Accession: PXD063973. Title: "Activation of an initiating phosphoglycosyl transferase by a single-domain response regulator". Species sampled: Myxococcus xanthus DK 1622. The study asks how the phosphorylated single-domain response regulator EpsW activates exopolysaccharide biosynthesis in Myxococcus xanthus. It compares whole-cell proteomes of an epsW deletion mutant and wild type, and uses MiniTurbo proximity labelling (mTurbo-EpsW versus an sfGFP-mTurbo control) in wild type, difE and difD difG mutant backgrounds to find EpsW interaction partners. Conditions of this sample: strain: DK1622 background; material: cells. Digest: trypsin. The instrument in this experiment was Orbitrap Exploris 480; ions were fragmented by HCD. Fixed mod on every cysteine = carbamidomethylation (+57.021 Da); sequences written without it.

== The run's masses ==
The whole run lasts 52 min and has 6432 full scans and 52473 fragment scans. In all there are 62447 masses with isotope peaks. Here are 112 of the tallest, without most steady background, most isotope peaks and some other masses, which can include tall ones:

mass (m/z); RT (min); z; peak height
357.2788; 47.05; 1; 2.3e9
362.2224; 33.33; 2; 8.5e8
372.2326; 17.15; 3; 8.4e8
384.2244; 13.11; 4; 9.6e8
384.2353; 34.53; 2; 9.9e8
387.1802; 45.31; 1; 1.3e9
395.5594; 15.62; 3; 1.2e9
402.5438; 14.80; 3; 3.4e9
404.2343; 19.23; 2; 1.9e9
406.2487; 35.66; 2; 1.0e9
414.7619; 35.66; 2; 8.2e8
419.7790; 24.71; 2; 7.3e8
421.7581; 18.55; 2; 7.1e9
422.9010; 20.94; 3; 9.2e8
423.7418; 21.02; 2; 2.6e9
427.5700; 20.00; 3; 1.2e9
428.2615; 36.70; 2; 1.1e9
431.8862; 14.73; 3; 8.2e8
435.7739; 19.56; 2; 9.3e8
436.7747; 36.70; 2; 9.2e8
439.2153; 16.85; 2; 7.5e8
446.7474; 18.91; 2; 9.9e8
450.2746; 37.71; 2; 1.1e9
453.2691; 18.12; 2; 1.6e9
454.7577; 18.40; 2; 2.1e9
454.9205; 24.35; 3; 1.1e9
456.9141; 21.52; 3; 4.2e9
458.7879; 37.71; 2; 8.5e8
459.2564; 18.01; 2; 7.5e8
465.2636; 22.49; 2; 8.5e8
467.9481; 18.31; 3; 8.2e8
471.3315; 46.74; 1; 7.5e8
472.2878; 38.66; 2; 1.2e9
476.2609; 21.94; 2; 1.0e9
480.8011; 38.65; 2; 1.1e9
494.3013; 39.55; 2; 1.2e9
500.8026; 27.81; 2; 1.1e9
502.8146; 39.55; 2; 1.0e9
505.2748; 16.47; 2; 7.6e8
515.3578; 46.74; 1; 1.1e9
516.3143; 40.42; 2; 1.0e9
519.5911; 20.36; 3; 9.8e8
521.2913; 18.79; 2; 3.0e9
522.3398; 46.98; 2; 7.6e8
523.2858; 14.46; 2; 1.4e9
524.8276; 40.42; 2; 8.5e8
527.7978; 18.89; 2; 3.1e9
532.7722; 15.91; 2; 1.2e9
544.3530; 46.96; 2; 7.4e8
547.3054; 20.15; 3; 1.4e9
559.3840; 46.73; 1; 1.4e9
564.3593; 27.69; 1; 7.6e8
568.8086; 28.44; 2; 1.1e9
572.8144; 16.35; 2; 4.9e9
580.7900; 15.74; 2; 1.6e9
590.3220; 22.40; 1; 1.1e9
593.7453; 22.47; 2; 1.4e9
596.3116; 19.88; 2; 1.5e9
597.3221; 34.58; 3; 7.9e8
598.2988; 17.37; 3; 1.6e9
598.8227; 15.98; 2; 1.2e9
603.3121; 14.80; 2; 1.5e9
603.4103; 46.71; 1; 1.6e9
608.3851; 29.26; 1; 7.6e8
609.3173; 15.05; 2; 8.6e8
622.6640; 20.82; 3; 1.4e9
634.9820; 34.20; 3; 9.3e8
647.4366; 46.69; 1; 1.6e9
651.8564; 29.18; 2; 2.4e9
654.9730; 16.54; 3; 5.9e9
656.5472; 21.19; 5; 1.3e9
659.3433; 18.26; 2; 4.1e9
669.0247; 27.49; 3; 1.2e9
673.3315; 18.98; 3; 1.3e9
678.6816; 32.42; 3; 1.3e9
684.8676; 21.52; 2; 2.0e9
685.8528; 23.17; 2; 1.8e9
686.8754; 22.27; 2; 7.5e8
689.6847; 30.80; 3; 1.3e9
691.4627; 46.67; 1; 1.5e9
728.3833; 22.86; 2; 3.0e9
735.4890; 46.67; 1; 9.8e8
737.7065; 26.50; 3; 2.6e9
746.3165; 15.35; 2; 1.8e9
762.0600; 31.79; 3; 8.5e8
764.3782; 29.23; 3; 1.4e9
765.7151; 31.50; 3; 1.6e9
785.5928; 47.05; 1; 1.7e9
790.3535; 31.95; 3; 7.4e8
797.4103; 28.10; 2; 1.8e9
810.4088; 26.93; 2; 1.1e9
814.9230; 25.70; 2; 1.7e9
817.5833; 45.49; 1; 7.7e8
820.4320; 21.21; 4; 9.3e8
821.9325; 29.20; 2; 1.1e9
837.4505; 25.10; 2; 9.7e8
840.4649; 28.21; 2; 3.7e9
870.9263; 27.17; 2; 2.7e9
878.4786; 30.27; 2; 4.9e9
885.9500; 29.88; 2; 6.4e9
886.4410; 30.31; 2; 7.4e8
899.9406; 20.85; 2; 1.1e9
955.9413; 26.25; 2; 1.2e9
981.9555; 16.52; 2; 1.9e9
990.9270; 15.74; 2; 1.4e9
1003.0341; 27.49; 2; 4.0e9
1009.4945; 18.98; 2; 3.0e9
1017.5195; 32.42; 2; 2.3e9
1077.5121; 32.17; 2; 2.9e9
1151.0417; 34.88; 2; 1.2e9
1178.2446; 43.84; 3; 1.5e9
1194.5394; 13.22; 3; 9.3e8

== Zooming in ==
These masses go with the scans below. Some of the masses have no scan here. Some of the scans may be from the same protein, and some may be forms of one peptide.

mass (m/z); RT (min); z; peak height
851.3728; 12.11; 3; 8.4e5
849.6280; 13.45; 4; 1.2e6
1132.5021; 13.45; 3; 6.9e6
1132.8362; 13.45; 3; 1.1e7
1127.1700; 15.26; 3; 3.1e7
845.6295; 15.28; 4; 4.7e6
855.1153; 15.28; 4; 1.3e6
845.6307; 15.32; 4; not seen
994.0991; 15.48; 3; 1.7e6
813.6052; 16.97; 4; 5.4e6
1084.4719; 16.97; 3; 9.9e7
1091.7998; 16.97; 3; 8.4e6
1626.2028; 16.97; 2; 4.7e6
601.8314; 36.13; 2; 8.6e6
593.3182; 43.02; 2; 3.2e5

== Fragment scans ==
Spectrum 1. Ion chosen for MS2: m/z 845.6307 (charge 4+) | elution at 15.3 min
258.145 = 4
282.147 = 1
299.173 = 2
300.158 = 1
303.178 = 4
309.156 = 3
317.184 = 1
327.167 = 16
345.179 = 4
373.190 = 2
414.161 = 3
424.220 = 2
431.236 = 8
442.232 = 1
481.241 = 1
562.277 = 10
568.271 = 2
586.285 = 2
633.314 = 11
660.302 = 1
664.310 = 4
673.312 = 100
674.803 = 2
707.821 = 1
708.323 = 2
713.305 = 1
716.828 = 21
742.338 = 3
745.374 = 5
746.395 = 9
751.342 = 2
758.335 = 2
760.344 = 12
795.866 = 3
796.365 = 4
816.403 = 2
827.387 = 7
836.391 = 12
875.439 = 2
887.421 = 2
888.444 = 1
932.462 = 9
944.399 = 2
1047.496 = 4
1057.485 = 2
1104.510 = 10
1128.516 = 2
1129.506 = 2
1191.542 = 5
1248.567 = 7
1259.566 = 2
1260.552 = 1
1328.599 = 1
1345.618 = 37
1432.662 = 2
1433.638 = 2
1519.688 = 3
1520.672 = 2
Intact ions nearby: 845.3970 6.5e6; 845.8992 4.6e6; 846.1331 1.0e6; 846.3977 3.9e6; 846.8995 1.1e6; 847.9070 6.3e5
Rank 1: KAAEMEPATAEETGAESSGATESQEAAPAATEEK, uncertain
Source protein: Lipoprotein (MXAN_4956, Q1D2L1), if the peptide is right
Ion assignments:
y7 745.37
y2-H2O 258.15
y15-NH3²⁺ 758.34
b11 1129.51
y8 816.40
y7²⁺ 373.19
b6 660.30
Looks chimeric with: VASSPGSGDGELAMQQR [z=2] - y2 303.18, b4 345.18, y3 431.24, b5 442.23, y4 562.28, b7 586.29, y5 633.31, y6 746.40, y7 875.44, y8 932.46, b11 944.40, y9 1047.50, b12 1057.49, y10 1104.51, b13 1128.52, y11 1191.54, y12 1248.57, y13 1345.62, y15 1519.69

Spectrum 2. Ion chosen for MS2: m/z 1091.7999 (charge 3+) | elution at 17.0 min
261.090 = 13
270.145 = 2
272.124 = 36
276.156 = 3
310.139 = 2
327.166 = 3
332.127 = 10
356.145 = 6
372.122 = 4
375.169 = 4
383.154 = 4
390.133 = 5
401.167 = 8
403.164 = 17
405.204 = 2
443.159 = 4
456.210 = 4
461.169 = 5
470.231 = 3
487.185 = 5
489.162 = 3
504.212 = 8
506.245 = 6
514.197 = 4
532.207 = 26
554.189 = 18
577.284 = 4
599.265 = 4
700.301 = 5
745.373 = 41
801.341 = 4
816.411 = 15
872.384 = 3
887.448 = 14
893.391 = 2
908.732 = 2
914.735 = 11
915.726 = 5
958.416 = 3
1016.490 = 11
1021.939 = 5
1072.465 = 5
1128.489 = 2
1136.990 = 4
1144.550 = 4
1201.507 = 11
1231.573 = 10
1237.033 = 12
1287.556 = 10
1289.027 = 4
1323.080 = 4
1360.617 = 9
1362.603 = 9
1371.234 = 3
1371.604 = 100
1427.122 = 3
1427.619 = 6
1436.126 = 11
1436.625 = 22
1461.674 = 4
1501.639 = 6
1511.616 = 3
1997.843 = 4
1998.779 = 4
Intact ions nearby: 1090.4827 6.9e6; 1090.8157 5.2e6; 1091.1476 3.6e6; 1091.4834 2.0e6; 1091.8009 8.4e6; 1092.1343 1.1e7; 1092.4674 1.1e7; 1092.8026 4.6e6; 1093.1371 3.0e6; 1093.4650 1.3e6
Rank 1: AAEMEPATAEETGAESSGATESQEAAPAATEEK and a sodium ion in place of a proton (+21.982 Da), position not fixed by the fragments, probable
Source protein: Lipoprotein (MXAN_4956, Q1D2L1)
Ion assignments:
y28²⁺ 1371.60
y7 745.37
b3 272.12
b5 532.21
y29²⁺ isotope 1436.63
b4 403.16
y8 816.41
y9 887.45
int. EM 261.09
y25²⁺ 1237.03
y29²⁺ 1436.13
y10 1016.49
y24²⁺ 1201.51
y12 1231.57
y26²⁺ 1287.56
int. AEM 332.13
y28-H2O²⁺ 1362.60
y13 1360.62
a5 504.21
y4 506.25
y29-NH3²⁺ 1427.62
y30²⁺ 1501.64
int. AEME 461.17
int. EMEP 487.19
y22²⁺ 1072.47
int. EME 390.13
b7 700.30
y21²⁺ 1021.94
y14 1461.67
int. EME-H2O 372.12
y5 577.28
y11 1144.55
y23²⁺ 1136.99
b8 801.34
y27²⁺ 1323.08
b5-H2O 514.20
a4 375.17
int. PATAEE 599.27
b9 872.38
y29-H2O²⁺ 1427.12
y2 276.16
int. PAT 270.15

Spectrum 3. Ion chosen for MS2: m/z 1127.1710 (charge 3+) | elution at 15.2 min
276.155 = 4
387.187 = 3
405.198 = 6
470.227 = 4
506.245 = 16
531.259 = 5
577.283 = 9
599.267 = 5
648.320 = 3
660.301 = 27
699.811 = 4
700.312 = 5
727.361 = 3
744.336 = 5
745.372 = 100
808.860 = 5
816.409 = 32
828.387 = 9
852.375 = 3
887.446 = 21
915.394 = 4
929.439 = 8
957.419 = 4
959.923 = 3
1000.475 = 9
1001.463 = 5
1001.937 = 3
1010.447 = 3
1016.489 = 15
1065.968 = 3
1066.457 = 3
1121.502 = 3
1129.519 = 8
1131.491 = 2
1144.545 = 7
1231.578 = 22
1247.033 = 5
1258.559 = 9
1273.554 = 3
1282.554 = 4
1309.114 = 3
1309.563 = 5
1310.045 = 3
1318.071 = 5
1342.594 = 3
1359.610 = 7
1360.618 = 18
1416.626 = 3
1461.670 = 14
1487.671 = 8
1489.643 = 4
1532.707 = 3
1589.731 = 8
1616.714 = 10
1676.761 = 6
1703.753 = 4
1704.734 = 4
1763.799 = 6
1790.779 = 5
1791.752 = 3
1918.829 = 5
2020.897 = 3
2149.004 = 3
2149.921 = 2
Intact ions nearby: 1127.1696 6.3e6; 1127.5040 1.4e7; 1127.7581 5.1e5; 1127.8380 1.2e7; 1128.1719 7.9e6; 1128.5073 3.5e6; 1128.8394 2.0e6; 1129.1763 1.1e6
Against scan 2, the neutral mass is about 106.11 Da heavier. Shared peaks include that scan's y7, y8, y9, y10, y11, y12, y13 and y14.
Rank 1: KAAEMEPATAEETGAESSGATESQEAAPAATEEK, secure
Source protein: Lipoprotein (MXAN_4956, Q1D2L1)
Ion assignments:
y7 745.37
y8 816.41
b6 660.30
y12 1231.58
y9 887.45
y13 1360.62
y4 506.25
y10 1016.49
y14 1461.67
b16 1616.71
b12 1258.56
y5 577.28
b8 828.39
b10 1000.48
b9 929.44
y16 1589.73
b11 1129.52
b15 1487.67
b13 1359.61
y11 1144.55
y17 1676.76
y3 405.20
y18 1763.80
b15²⁺ 744.34
b5 531.26
b27²⁺ 1318.07
int. PATAEE 599.27
b14-NH3²⁺ 700.31
b27-NH3²⁺ 1309.56
b20 1918.83
b16²⁺ 808.86
b18 1790.78
b25²⁺ 1247.03
b26²⁺ 1282.55
y2 276.16
b17 1703.75
int. PATAE 470.23
b14-H2O²⁺ 699.81
b19-H2O²⁺ 915.39
y21 2020.90
y6 648.32
b20²⁺ 959.92
y3-H2O 387.19
b22-H2O²⁺ 1065.97
y15 1532.71
b13-NH3 1342.59
b22-NH3²⁺ 1066.46
y7-H2O 727.36
b21-NH3²⁺ 1001.94
b14 1416.63
b21²⁺ 1010.45
prec-NH3³⁺ 1121.50
b17²⁺ 852.38
b26-H2O²⁺ 1273.55

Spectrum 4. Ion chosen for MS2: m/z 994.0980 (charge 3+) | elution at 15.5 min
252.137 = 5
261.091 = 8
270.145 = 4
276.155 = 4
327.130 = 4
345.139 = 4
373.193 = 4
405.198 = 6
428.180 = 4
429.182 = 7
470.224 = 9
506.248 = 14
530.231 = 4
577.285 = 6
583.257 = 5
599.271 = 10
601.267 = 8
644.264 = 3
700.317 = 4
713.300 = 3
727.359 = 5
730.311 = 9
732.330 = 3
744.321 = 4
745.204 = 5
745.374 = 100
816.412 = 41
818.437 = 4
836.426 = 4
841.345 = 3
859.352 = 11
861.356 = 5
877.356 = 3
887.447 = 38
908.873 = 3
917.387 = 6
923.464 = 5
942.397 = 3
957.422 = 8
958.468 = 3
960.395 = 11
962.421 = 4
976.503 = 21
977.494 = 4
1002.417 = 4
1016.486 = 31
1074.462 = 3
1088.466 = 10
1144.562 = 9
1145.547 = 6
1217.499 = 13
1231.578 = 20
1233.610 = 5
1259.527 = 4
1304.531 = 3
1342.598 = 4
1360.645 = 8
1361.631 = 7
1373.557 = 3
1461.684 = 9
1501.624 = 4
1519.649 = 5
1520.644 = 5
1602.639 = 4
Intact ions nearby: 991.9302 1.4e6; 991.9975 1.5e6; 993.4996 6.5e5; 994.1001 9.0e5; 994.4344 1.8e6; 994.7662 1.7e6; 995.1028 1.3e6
Compared with scan 3, the neutral mass is about 399.22 Da lighter. Recurring here: scan 3's y7, y8, y9, y10, y11, y12, y13 and y14. Moved by the same mass: scan 3's b9 to 530.23 (b5 here), b10 to 601.27 (b6 here), b11 to 730.31 (b7 here), b12 to 859.35 (b8 here), b13 to 960.40 (b9 here).
Rank 1: MEPATAEETGAESSGATESQEAAPAATEEK, secure
Source protein: Lipoprotein (MXAN_4956, Q1D2L1)
Ion assignments:
y7 745.37
y8 816.41
y9 887.45
y10 1016.49
y12 1231.58
y4 506.25
b12 1217.50
b8 859.35
b9 960.40
b11 1088.47
int. PATAEE 599.27
int. PATAE 470.22
b7 730.31
y11 1144.56
y14 1461.68
b2 261.09
y13 1360.65
b6 601.27
b4 429.18
y5 577.29
y3 405.20
y7-H2O 727.36
b16 isotope 1520.64
int. PAT-H2O 252.14
b16 1519.65
b6-H2O 583.26
int. ESQ 345.14
int. PAT 270.15
b5 530.23
int. ESQ-H2O 327.13
y13-H2O 1342.60
y2 276.16
y7²⁺ 373.19
b16-H2O 1501.62
b17-H2O 1602.64
b9-H2O 942.40
b13 1304.53
b8-H2O 841.35
b14-H2O 1373.56

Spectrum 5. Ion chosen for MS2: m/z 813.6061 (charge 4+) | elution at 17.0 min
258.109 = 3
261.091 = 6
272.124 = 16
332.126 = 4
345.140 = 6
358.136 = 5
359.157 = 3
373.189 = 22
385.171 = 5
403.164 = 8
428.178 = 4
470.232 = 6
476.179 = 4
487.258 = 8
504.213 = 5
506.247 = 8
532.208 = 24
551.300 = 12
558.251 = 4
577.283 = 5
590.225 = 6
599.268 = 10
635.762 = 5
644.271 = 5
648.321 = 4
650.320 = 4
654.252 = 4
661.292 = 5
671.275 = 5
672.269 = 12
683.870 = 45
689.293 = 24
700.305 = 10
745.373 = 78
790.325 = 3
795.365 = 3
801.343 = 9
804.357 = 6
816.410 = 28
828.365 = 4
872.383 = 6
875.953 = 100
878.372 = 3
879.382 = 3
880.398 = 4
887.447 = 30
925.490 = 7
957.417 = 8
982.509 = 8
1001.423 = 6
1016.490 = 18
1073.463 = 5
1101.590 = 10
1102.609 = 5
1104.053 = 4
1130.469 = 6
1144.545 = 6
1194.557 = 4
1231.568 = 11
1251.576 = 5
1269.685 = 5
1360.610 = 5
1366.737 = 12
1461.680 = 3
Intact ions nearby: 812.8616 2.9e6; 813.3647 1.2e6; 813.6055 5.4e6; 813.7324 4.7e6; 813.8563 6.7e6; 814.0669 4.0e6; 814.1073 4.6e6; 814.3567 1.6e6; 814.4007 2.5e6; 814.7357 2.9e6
Compared with scan 2, this peptide measures about 21.98 Da lighter. The peaks in common include that scan's y7, y8, y9, y10, y11, y12, y13 and y14.
Rank 1: AAEMEPATAEETGAESSGATESQEAAPAATEEK, secure
Source protein: Lipoprotein (MXAN_4956, Q1D2L1)
Ion assignments:
y7 745.37
y9 887.45
y8 816.41
b5 532.21
y7²⁺ 373.19
y10 1016.49
b3 272.12
y12 1231.57
int. PATAEE 599.27
b7 700.31
b8 801.34
y4 506.25
b4 403.16
b9 872.38
int. ESQ 345.14
b10 1001.42
b11 1130.47
y11 1144.55
int. EM 261.09
a5 504.21
y13 1360.61
y5 577.28
int. AEM 332.13
y6 648.32
int. QE 258.11
int. ETGA 359.16
y16²⁺ 795.37
y14 1461.68

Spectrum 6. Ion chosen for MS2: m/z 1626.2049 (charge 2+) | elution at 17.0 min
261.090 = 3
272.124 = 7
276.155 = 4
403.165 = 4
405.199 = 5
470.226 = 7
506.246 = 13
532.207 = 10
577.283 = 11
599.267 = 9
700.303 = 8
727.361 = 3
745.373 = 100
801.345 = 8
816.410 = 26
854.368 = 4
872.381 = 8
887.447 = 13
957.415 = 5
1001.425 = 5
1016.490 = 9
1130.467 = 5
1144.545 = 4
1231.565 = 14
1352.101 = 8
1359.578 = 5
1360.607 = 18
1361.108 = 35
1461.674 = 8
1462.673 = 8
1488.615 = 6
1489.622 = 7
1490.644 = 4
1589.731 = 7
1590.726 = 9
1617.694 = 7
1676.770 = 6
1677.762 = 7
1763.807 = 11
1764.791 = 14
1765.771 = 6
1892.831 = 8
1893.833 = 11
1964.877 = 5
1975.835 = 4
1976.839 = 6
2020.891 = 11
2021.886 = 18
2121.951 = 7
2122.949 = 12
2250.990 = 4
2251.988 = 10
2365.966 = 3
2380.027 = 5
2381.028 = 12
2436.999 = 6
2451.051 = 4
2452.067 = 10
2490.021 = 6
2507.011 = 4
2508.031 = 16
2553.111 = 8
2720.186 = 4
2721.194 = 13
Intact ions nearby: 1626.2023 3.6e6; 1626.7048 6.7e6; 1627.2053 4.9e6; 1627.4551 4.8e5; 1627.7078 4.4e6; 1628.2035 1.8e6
The same neutral mass as scan 5, at another charge and at about the same time. Recurring here: that scan's y4, y5, y7, y8, y9, y10, y11 and y14.
Rank 1: AAEMEPATAEETGAESSGATESQEAAPAATEEK, secure
Source protein: Lipoprotein (MXAN_4956, Q1D2L1)
Ion assignments:
y7 745.37
y8 816.41
y21 isotope 2021.89
y4 506.25
y9 887.45
y22 isotope 2122.95
y24 isotope 2381.03
y5 577.28
y19 isotope 1893.83
y18 1763.81
y21 2020.89
b5 532.21
y23 isotope 2251.99
y25 isotope 2452.07
int. PATAEE 599.27
y10 1016.49
y16 isotope 1590.73
b8 801.35
y14 isotope 1462.67
y28-NH3²⁺ 1352.10
b7 700.30
y14 1461.67
b9 872.38
y19 1892.83
y16 1589.73
y17 isotope 1677.76
prec-NH3²⁺ 1617.69
int. PATAE 470.23
b15 isotope 1489.62
y22 2121.95
b3 272.12
b26-NH3 2490.02
y17 1676.77
b15 1488.62
b10 1001.43
b11 1130.47
y24 2380.03
b14 1359.58
y3 405.20
y23 2250.99
y2 276.16
y28 2720.19
b4 403.17
y25 2451.05
y30²⁺ 1490.64
b9-H2O 854.37
y11 1144.55
y7-H2O 727.36
int. EM 261.09

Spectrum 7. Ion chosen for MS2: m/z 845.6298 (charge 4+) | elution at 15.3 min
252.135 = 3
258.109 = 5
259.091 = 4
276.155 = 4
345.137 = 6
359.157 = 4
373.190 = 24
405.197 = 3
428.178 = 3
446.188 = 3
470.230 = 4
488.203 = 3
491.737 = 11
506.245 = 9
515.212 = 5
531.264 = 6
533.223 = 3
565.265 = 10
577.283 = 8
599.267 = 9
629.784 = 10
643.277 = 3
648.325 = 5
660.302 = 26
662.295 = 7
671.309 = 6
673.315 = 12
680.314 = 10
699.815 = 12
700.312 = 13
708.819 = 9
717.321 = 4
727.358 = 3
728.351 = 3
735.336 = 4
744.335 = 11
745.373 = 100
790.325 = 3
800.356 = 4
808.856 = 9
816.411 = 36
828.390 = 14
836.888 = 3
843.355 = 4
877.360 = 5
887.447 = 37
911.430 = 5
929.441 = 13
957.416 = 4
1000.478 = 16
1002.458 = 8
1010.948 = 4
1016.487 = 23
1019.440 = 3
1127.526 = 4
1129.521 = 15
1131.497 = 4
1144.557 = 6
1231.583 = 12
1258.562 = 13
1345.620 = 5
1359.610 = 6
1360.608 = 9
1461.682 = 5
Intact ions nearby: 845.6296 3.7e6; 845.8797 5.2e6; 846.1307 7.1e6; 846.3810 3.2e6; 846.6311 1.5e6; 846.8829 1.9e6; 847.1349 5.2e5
Same neutral mass as scan 3, in a different charge state and at about the same time. Shared peaks include scan 3's y7, y8, y9, y10, y11, y12, y13 and y14.
Rank 1: KAAEMEPATAEETGAESSGATESQEAAPAATEEK, secure
Source protein: Lipoprotein (MXAN_4956, Q1D2L1)
Ion assignments:
y7 745.37
y9 887.45
y8 816.41
b6 660.30
y7²⁺ 373.19
y10 1016.49
b10 1000.48
b11 1129.52
b8 828.39
b12 1258.56
b9 929.44
b14-NH3²⁺ 700.31
b14-H2O²⁺ 699.82
y12 1231.58
b10-H2O²⁺ 491.74
b15²⁺ 744.34
b13²⁺ 680.31
b12²⁺ 629.78
b11²⁺ 565.27
y4 506.25
y13 1360.61
b16²⁺ 808.86
int. PATAEE 599.27
b14²⁺ 708.82
y5 577.28
b13-H2O²⁺ 671.31
y11 1144.56
b13 1359.61
b5 531.26
y6 648.33
y14 1461.68
int. QE 258.11
b9-H2O 911.43
b15-H2O²⁺ 735.34
b16-NH3²⁺ 800.36
y2 276.16
y21²⁺ 1010.95
int. EE 259.09
y11-NH3 1127.53
int. ETGA 359.16
y3 405.20
y7-NH3 728.35
int. TESQ 446.19
y7-H2O 727.36
b6-NH3 643.28

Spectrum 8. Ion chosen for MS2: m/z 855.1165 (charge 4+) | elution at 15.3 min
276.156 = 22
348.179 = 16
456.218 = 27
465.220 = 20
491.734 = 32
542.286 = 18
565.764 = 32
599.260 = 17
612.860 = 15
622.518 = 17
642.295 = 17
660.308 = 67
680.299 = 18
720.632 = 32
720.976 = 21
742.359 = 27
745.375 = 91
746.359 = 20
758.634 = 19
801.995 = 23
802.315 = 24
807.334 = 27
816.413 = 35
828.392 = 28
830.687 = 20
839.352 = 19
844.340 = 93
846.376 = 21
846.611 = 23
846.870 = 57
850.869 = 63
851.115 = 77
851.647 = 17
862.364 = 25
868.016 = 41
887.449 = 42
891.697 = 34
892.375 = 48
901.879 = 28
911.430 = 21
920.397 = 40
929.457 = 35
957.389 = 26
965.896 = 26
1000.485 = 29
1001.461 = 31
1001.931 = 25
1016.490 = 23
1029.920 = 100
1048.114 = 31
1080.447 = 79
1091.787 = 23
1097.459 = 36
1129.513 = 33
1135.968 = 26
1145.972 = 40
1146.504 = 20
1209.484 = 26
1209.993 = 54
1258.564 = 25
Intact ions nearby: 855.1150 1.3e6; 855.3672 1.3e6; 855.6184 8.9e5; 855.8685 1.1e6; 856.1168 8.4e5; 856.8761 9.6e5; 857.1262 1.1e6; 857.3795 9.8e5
Rank 1: KAAEMEPATAEETGAESSGATESQEAAPAATEEK and a calcium ion in place of two protons (+37.947 Da), position not fixed by the fragments, uncertain
Source protein: Lipoprotein (MXAN_4956, Q1D2L1), if the peptide is right
Ion assignments:
y21²⁺ 1029.92
y7 745.38
y22²⁺ 1080.45
prec-NH3⁴⁺ isotope 851.12
b6 660.31
prec-NH3⁴⁺ 850.87
y24²⁺ isotope 1209.99
y9 887.45
y8 816.41
b11 1129.51
b10-H2O²⁺ 491.73
b10 1000.49
b8 828.39
b9-H2O²⁺ 456.22
y19-NH3²⁺ 957.39
y19²⁺ 965.90
y23-H2O²⁺ 1135.97
y24²⁺ 1209.48
b12 1258.56
y10 1016.49
y2 276.16
b9-H2O 911.43
b9²⁺ 465.22
b13²⁺ 680.30
b6-H2O 642.30

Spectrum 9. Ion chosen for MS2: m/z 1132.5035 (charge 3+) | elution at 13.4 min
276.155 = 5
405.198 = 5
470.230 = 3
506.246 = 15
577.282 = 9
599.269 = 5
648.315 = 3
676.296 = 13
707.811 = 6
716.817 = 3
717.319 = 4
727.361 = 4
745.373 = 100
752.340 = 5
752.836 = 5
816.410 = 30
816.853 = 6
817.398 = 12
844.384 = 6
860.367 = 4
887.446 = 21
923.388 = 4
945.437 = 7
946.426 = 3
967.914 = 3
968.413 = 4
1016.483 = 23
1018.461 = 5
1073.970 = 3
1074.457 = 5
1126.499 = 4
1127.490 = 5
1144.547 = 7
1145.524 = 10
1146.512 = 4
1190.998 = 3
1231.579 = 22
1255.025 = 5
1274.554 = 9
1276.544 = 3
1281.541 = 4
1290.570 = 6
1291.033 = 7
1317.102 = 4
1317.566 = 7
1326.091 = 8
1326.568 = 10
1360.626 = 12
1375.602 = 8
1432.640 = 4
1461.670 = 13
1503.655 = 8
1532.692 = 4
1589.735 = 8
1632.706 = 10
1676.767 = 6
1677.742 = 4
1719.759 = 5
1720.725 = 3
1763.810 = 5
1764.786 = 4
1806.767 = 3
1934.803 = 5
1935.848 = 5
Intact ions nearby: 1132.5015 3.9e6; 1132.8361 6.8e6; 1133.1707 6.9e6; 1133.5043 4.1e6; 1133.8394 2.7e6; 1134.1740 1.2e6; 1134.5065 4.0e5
Relative to scan 3, this peptide measures about 16.00 Da heavier. The peaks in common include that scan's y11, y12, y13, y14, y15, y16, y17 and y18. Moved by the same mass: that scan's b6 to 676.30, b8 to 844.38, b9 to 945.44, b10 to 1016.48, b11 to 1145.52.
Rank 1: KAAEM[Oxidation]EPATAEETGAESSGATESQEAAPAATEEK, favoured; alternatively KSAEMEPATAEETGAESSGATESQEAAPAATEEK, outside chance
More than one peptide fits the precursor and some of the fragments.
Source protein: Lipoprotein (MXAN_4956, Q1D2L1), if the peptide is right
Ion assignments, taking the likeliest candidate:
y7 745.37
y8 816.41
b10 1016.48
y12 1231.58
y9 887.45
y4 506.25
y14 1461.67
b6 676.30
y13 1360.63
b16 1632.71
b11 1145.52
b12 1274.55
y5 577.28
y16 1589.74
b13 1375.60
b27²⁺ 1326.09
b15 1503.66
b9 945.44
y11 1144.55
b27-NH3²⁺ 1317.57
b8 844.38
b14-H2O²⁺ 707.81
b26²⁺ 1290.57
y17 1676.77
b16²⁺ 816.85
y18 1763.81
y3 405.20
b20 1934.80
b17 1719.76
b25²⁺ 1255.03
b22-NH3²⁺ 1074.46
b11-H2O 1127.49
b21²⁺ 1018.46
b15²⁺ isotope 752.84
b15²⁺ 752.34
int. PATAEE 599.27
y2 276.16
b20²⁺ isotope 968.41
b23²⁺ 1126.50
b26-H2O²⁺ 1281.54
b14 1432.64
y15 1532.69
b17²⁺ 860.37
b14²⁺ isotope 717.32
y7-H2O 727.36
b19-H2O²⁺ 923.39
b18 1806.77
b22-H2O²⁺ 1073.97
b20²⁺ 967.91
y6 648.32
y26²⁺ 1276.54
b14²⁺ 716.82

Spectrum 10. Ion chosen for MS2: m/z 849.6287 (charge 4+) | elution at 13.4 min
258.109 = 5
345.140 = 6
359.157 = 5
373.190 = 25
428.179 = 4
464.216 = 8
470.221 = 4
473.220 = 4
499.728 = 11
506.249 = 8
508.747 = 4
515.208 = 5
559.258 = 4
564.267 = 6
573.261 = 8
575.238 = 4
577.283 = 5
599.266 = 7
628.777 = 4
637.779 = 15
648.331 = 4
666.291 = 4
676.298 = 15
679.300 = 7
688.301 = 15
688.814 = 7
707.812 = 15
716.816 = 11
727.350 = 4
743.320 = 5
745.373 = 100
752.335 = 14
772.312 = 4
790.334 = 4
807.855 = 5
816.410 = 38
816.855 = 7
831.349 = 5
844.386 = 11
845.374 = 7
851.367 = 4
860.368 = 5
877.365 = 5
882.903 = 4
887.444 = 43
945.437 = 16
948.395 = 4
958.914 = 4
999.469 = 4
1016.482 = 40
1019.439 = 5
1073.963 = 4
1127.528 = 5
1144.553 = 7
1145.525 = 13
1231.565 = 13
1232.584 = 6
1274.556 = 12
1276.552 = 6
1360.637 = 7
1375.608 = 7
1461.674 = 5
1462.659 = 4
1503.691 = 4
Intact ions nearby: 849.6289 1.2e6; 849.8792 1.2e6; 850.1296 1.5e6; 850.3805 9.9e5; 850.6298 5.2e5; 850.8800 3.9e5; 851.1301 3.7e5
Compared with scan 3, the neutral mass is about 15.99 Da heavier. Shared peaks include scan 3's y5, y7, y8, y9, y11, y12, y13 and y14. Moved by the same mass: scan 3's b6 to 676.30, b8 to 844.39, b9 to 945.44, b10 to 1016.48, b11 to 1145.53.
Rank 1: KAAEM[Oxidation]EPATAEETGAESSGATESQEAAPAATEEK, uncertain; alternatively KSAEMEPATAEETGAESSGATESQEAAPAATEEK, outside chance
Source protein: Lipoprotein (MXAN_4956, Q1D2L1), if the peptide is right
Ion assignments, taking the likeliest candidate:
y7 745.37
y9 887.44
b10 1016.48
y8 816.41
y7²⁺ 373.19
b9 945.44
b13²⁺ 688.30
b14-H2O²⁺ 707.81
b12²⁺ 637.78
b6 676.30
b15²⁺ 752.34
b11 1145.53
y12 1231.57
b12 1274.56
b8 844.39
b14²⁺ 716.82
b10-H2O²⁺ 499.73
y4 506.25
b11²⁺ 573.26
b9-H2O²⁺ 464.22
y11 1144.55
b16²⁺ 816.86
prec-NH3⁴⁺ 845.37
b13-H2O²⁺ 679.30
y13 1360.64
int. PATAEE 599.27
b13 1375.61
y26²⁺ 1276.55
int. ESQ 345.14
int. QE 258.11
b15-H2O²⁺ 743.32
y11-NH3 1127.53
y5 577.28
b17²⁺ 860.37
b16-H2O²⁺ 807.86
int. ETGA 359.16
y14 1461.67
b20-H2O²⁺ 958.91
b22-H2O²⁺ 1073.96
b10²⁺ 508.75
int. PATAE 470.22
b9²⁺ 473.22
b12-H2O²⁺ 628.78
b17-H2O²⁺ 851.37
y10-NH3 999.47

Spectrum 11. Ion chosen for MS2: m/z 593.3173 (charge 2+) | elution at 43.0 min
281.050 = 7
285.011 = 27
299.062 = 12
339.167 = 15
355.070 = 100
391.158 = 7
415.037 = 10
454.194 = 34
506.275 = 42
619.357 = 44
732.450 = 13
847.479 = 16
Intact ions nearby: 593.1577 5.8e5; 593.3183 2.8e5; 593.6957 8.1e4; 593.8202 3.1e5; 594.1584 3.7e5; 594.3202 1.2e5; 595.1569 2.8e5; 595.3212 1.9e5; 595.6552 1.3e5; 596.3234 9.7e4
Rank 1: [Gln->pyro-Glu]-QNLDLLSMLR, probable
Source protein: DUF1844 domain-containing protein (MXAN_5089, Q1D280)
Ion assignments:
y5 619.36
y4 506.28
b4 454.19
y7 847.48
b3 339.17
y6 732.45

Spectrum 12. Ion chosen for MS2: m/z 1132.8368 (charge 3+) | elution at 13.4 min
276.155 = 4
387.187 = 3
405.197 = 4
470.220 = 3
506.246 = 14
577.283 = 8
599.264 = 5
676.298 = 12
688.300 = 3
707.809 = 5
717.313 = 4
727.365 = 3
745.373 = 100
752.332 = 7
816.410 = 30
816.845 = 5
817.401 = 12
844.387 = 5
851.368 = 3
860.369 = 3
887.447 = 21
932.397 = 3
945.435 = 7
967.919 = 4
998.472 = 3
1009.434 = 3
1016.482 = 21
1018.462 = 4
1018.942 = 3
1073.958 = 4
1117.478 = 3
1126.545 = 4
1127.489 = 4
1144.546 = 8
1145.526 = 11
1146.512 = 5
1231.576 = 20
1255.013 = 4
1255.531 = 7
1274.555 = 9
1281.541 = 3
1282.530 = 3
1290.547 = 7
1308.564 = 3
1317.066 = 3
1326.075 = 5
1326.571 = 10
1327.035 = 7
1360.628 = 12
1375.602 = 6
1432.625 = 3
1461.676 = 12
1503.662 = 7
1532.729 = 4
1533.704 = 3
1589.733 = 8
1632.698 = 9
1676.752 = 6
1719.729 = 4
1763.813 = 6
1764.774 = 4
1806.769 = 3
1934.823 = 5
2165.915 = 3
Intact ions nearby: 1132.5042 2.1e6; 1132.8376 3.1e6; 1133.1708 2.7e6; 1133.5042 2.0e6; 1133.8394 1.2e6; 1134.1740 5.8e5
Rank 1: KAAEM[Oxidation]EPATAEETGAESSGATESQEAAPAATEEK isolated at M+1, favoured; alternatively KSAEMEPATAEETGAESSGATESQEAAPAATEEK isolated at M+1, outside chance
More than one peptide fits the precursor and some of the fragments.
Source protein: Lipoprotein (MXAN_4956, Q1D2L1), if the peptide is right
Ion assignments, taking the likeliest candidate:
y7 745.37
y8 816.41
y9 887.45
b10 1016.48
y12 1231.58
y4 506.25
y14 1461.68
b6 676.30
y13 1360.63
b11 1145.53
b27²⁺ isotope 1326.57
b12 1274.56
b16 1632.70
y16 1589.73
y11 1144.55
y5 577.28
b15 1503.66
b9 945.44
b26²⁺ 1290.55
b15²⁺ 752.33
b13 1375.60
y18 1763.81
y17 1676.75
b8 844.39
b27²⁺ 1326.08
b14-H2O²⁺ 707.81
b16²⁺ 816.85
b20 1934.82
int. PATAEE 599.26
y2 276.16
y3 405.20
b22-H2O²⁺ 1073.96
y11-H2O 1126.55
b11-H2O 1127.49
b17 1719.73
y15 1532.73
b25²⁺ 1255.01
b20²⁺ 967.92
y7-H2O 727.37
b14 1432.63
b18 1806.77
b17²⁺ 860.37
b27-H2O²⁺ 1317.07
b26-H2O²⁺ 1281.54
b23-H2O²⁺ 1117.48
y3-H2O 387.19
b21-H2O²⁺ 1009.43
b17-H2O²⁺ 851.37
b19²⁺ 932.40
b13²⁺ 688.30
b10-H2O 998.47

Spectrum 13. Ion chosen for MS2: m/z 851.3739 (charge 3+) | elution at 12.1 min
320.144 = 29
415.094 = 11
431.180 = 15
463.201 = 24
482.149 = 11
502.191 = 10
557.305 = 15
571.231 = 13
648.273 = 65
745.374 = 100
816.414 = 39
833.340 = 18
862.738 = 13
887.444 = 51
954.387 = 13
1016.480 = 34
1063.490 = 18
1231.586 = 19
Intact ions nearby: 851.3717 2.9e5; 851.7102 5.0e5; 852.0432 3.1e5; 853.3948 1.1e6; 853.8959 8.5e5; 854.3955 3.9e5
Relative to scan 4, this peptide measures about 428.17 Da lighter. Recurring here: that scan's y7, y8, y9, y10 and y12. Shifted by that mass: that scan's b8 to 431.18 (b4 here).
Rank 1: TAEETGAESSGATESQEAAPAATEEK, uncertain
Source protein: Lipoprotein (MXAN_4956, Q1D2L1), if the peptide is right
Ion assignments:
y7 745.37
y9 887.44
y8 816.41
y10 1016.48
y12 1231.59
b4 431.18
b6-H2O 571.23

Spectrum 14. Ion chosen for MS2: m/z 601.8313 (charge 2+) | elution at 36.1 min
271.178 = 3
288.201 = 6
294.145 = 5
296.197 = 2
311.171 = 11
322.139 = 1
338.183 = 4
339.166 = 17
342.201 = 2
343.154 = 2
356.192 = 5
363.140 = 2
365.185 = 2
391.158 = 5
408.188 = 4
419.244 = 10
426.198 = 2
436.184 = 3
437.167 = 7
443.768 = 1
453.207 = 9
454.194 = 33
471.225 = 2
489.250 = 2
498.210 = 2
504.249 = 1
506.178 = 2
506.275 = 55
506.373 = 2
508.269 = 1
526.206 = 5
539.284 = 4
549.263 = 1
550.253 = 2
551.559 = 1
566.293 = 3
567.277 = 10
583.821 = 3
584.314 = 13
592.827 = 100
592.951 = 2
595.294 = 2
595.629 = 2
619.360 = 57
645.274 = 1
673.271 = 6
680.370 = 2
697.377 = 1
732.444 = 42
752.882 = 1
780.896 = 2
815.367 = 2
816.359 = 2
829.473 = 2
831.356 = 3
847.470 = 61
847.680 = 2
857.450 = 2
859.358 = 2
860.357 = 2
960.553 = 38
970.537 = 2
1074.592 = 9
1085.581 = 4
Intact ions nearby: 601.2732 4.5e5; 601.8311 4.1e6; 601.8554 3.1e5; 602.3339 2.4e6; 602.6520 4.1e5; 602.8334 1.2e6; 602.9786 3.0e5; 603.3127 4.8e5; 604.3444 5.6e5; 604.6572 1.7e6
Relative to scan 11, the neutral mass is about 17.03 Da heavier. The peaks in common include that scan's y4, y5, y6 and y7. Moved by the same mass: that scan's b3 to 356.19, b4 to 471.23.
Rank 1: QNLDLLSMLR, secure
Source protein: DUF1844 domain-containing protein (MXAN_5089, Q1D280)
Ion assignments:
prec-H2O²⁺ 592.83
y7 847.47
y5 619.36
y4 506.28
y6 732.44
y8 960.55
b4-NH3 454.19
b3-NH3 339.17
b5-NH3 567.28
y3 419.24
y9 1074.59
b4-H2O 453.21
y2 288.20
b3 356.19
b3-H2O 338.18
y2-NH3 271.18
b5-H2O 566.29
b4 471.23
int. LDL 342.20
y4-NH3 489.25

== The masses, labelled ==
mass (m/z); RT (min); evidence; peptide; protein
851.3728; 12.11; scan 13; TAEETGAESSGATESQEAAPAATEEK (uncertain); Lipoprotein (Q1D2L1), if the peptide is right
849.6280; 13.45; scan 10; KAAEM[Oxidation]EPATAEETGAESSGATESQEAAPAATEEK (uncertain); Lipoprotein (Q1D2L1), if the peptide is right
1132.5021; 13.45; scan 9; KAAEM[Oxidation]EPATAEETGAESSGATESQEAAPAATEEK (uncertain); Lipoprotein (Q1D2L1), if the peptide is right
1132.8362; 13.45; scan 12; KAAEM[Oxidation]EPATAEETGAESSGATESQEAAPAATEEK isolated at M+1 (uncertain); Lipoprotein (Q1D2L1), if the peptide is right
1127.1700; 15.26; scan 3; KAAEMEPATAEETGAESSGATESQEAAPAATEEK; Lipoprotein (Q1D2L1)
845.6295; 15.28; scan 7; KAAEMEPATAEETGAESSGATESQEAAPAATEEK; Lipoprotein (Q1D2L1)
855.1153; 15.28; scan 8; KAAEMEPATAEETGAESSGATESQEAAPAATEEK and a calcium ion in place of two protons (+37.947 Da), position not fixed by the fragments (only a guess); Lipoprotein (Q1D2L1), if the peptide is right
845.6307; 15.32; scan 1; KAAEMEPATAEETGAESSGATESQEAAPAATEEK (uncertain); Lipoprotein (Q1D2L1), if the peptide is right
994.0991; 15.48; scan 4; MEPATAEETGAESSGATESQEAAPAATEEK; Lipoprotein (Q1D2L1)
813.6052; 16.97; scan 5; AAEMEPATAEETGAESSGATESQEAAPAATEEK; Lipoprotein (Q1D2L1)
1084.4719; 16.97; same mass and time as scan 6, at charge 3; AAEMEPATAEETGAESSGATESQEAAPAATEEK; Lipoprotein (Q1D2L1)
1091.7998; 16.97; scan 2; AAEMEPATAEETGAESSGATESQEAAPAATEEK with a sodium ion in place of a proton (+21.982 Da); the site is not settled; Lipoprotein (Q1D2L1)
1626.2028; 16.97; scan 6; AAEMEPATAEETGAESSGATESQEAAPAATEEK; Lipoprotein (Q1D2L1)
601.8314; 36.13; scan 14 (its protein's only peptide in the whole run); QNLDLLSMLR; DUF1844 domain-containing protein (Q1D280) (rests on one peptide)
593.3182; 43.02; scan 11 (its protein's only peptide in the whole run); [Gln->pyro-Glu]-QNLDLLSMLR; DUF1844 domain-containing protein (Q1D280) (rests on one peptide)

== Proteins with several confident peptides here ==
- Scans 2, 3, 4, 5, 6 and 7: 3 peptides of Lipoprotein (MXAN_4956, Q1D2L1). These scans cover residues 45-78 of its 100 residues. Scans 1, 8, 9, 10, 12 and 13 may belong here too.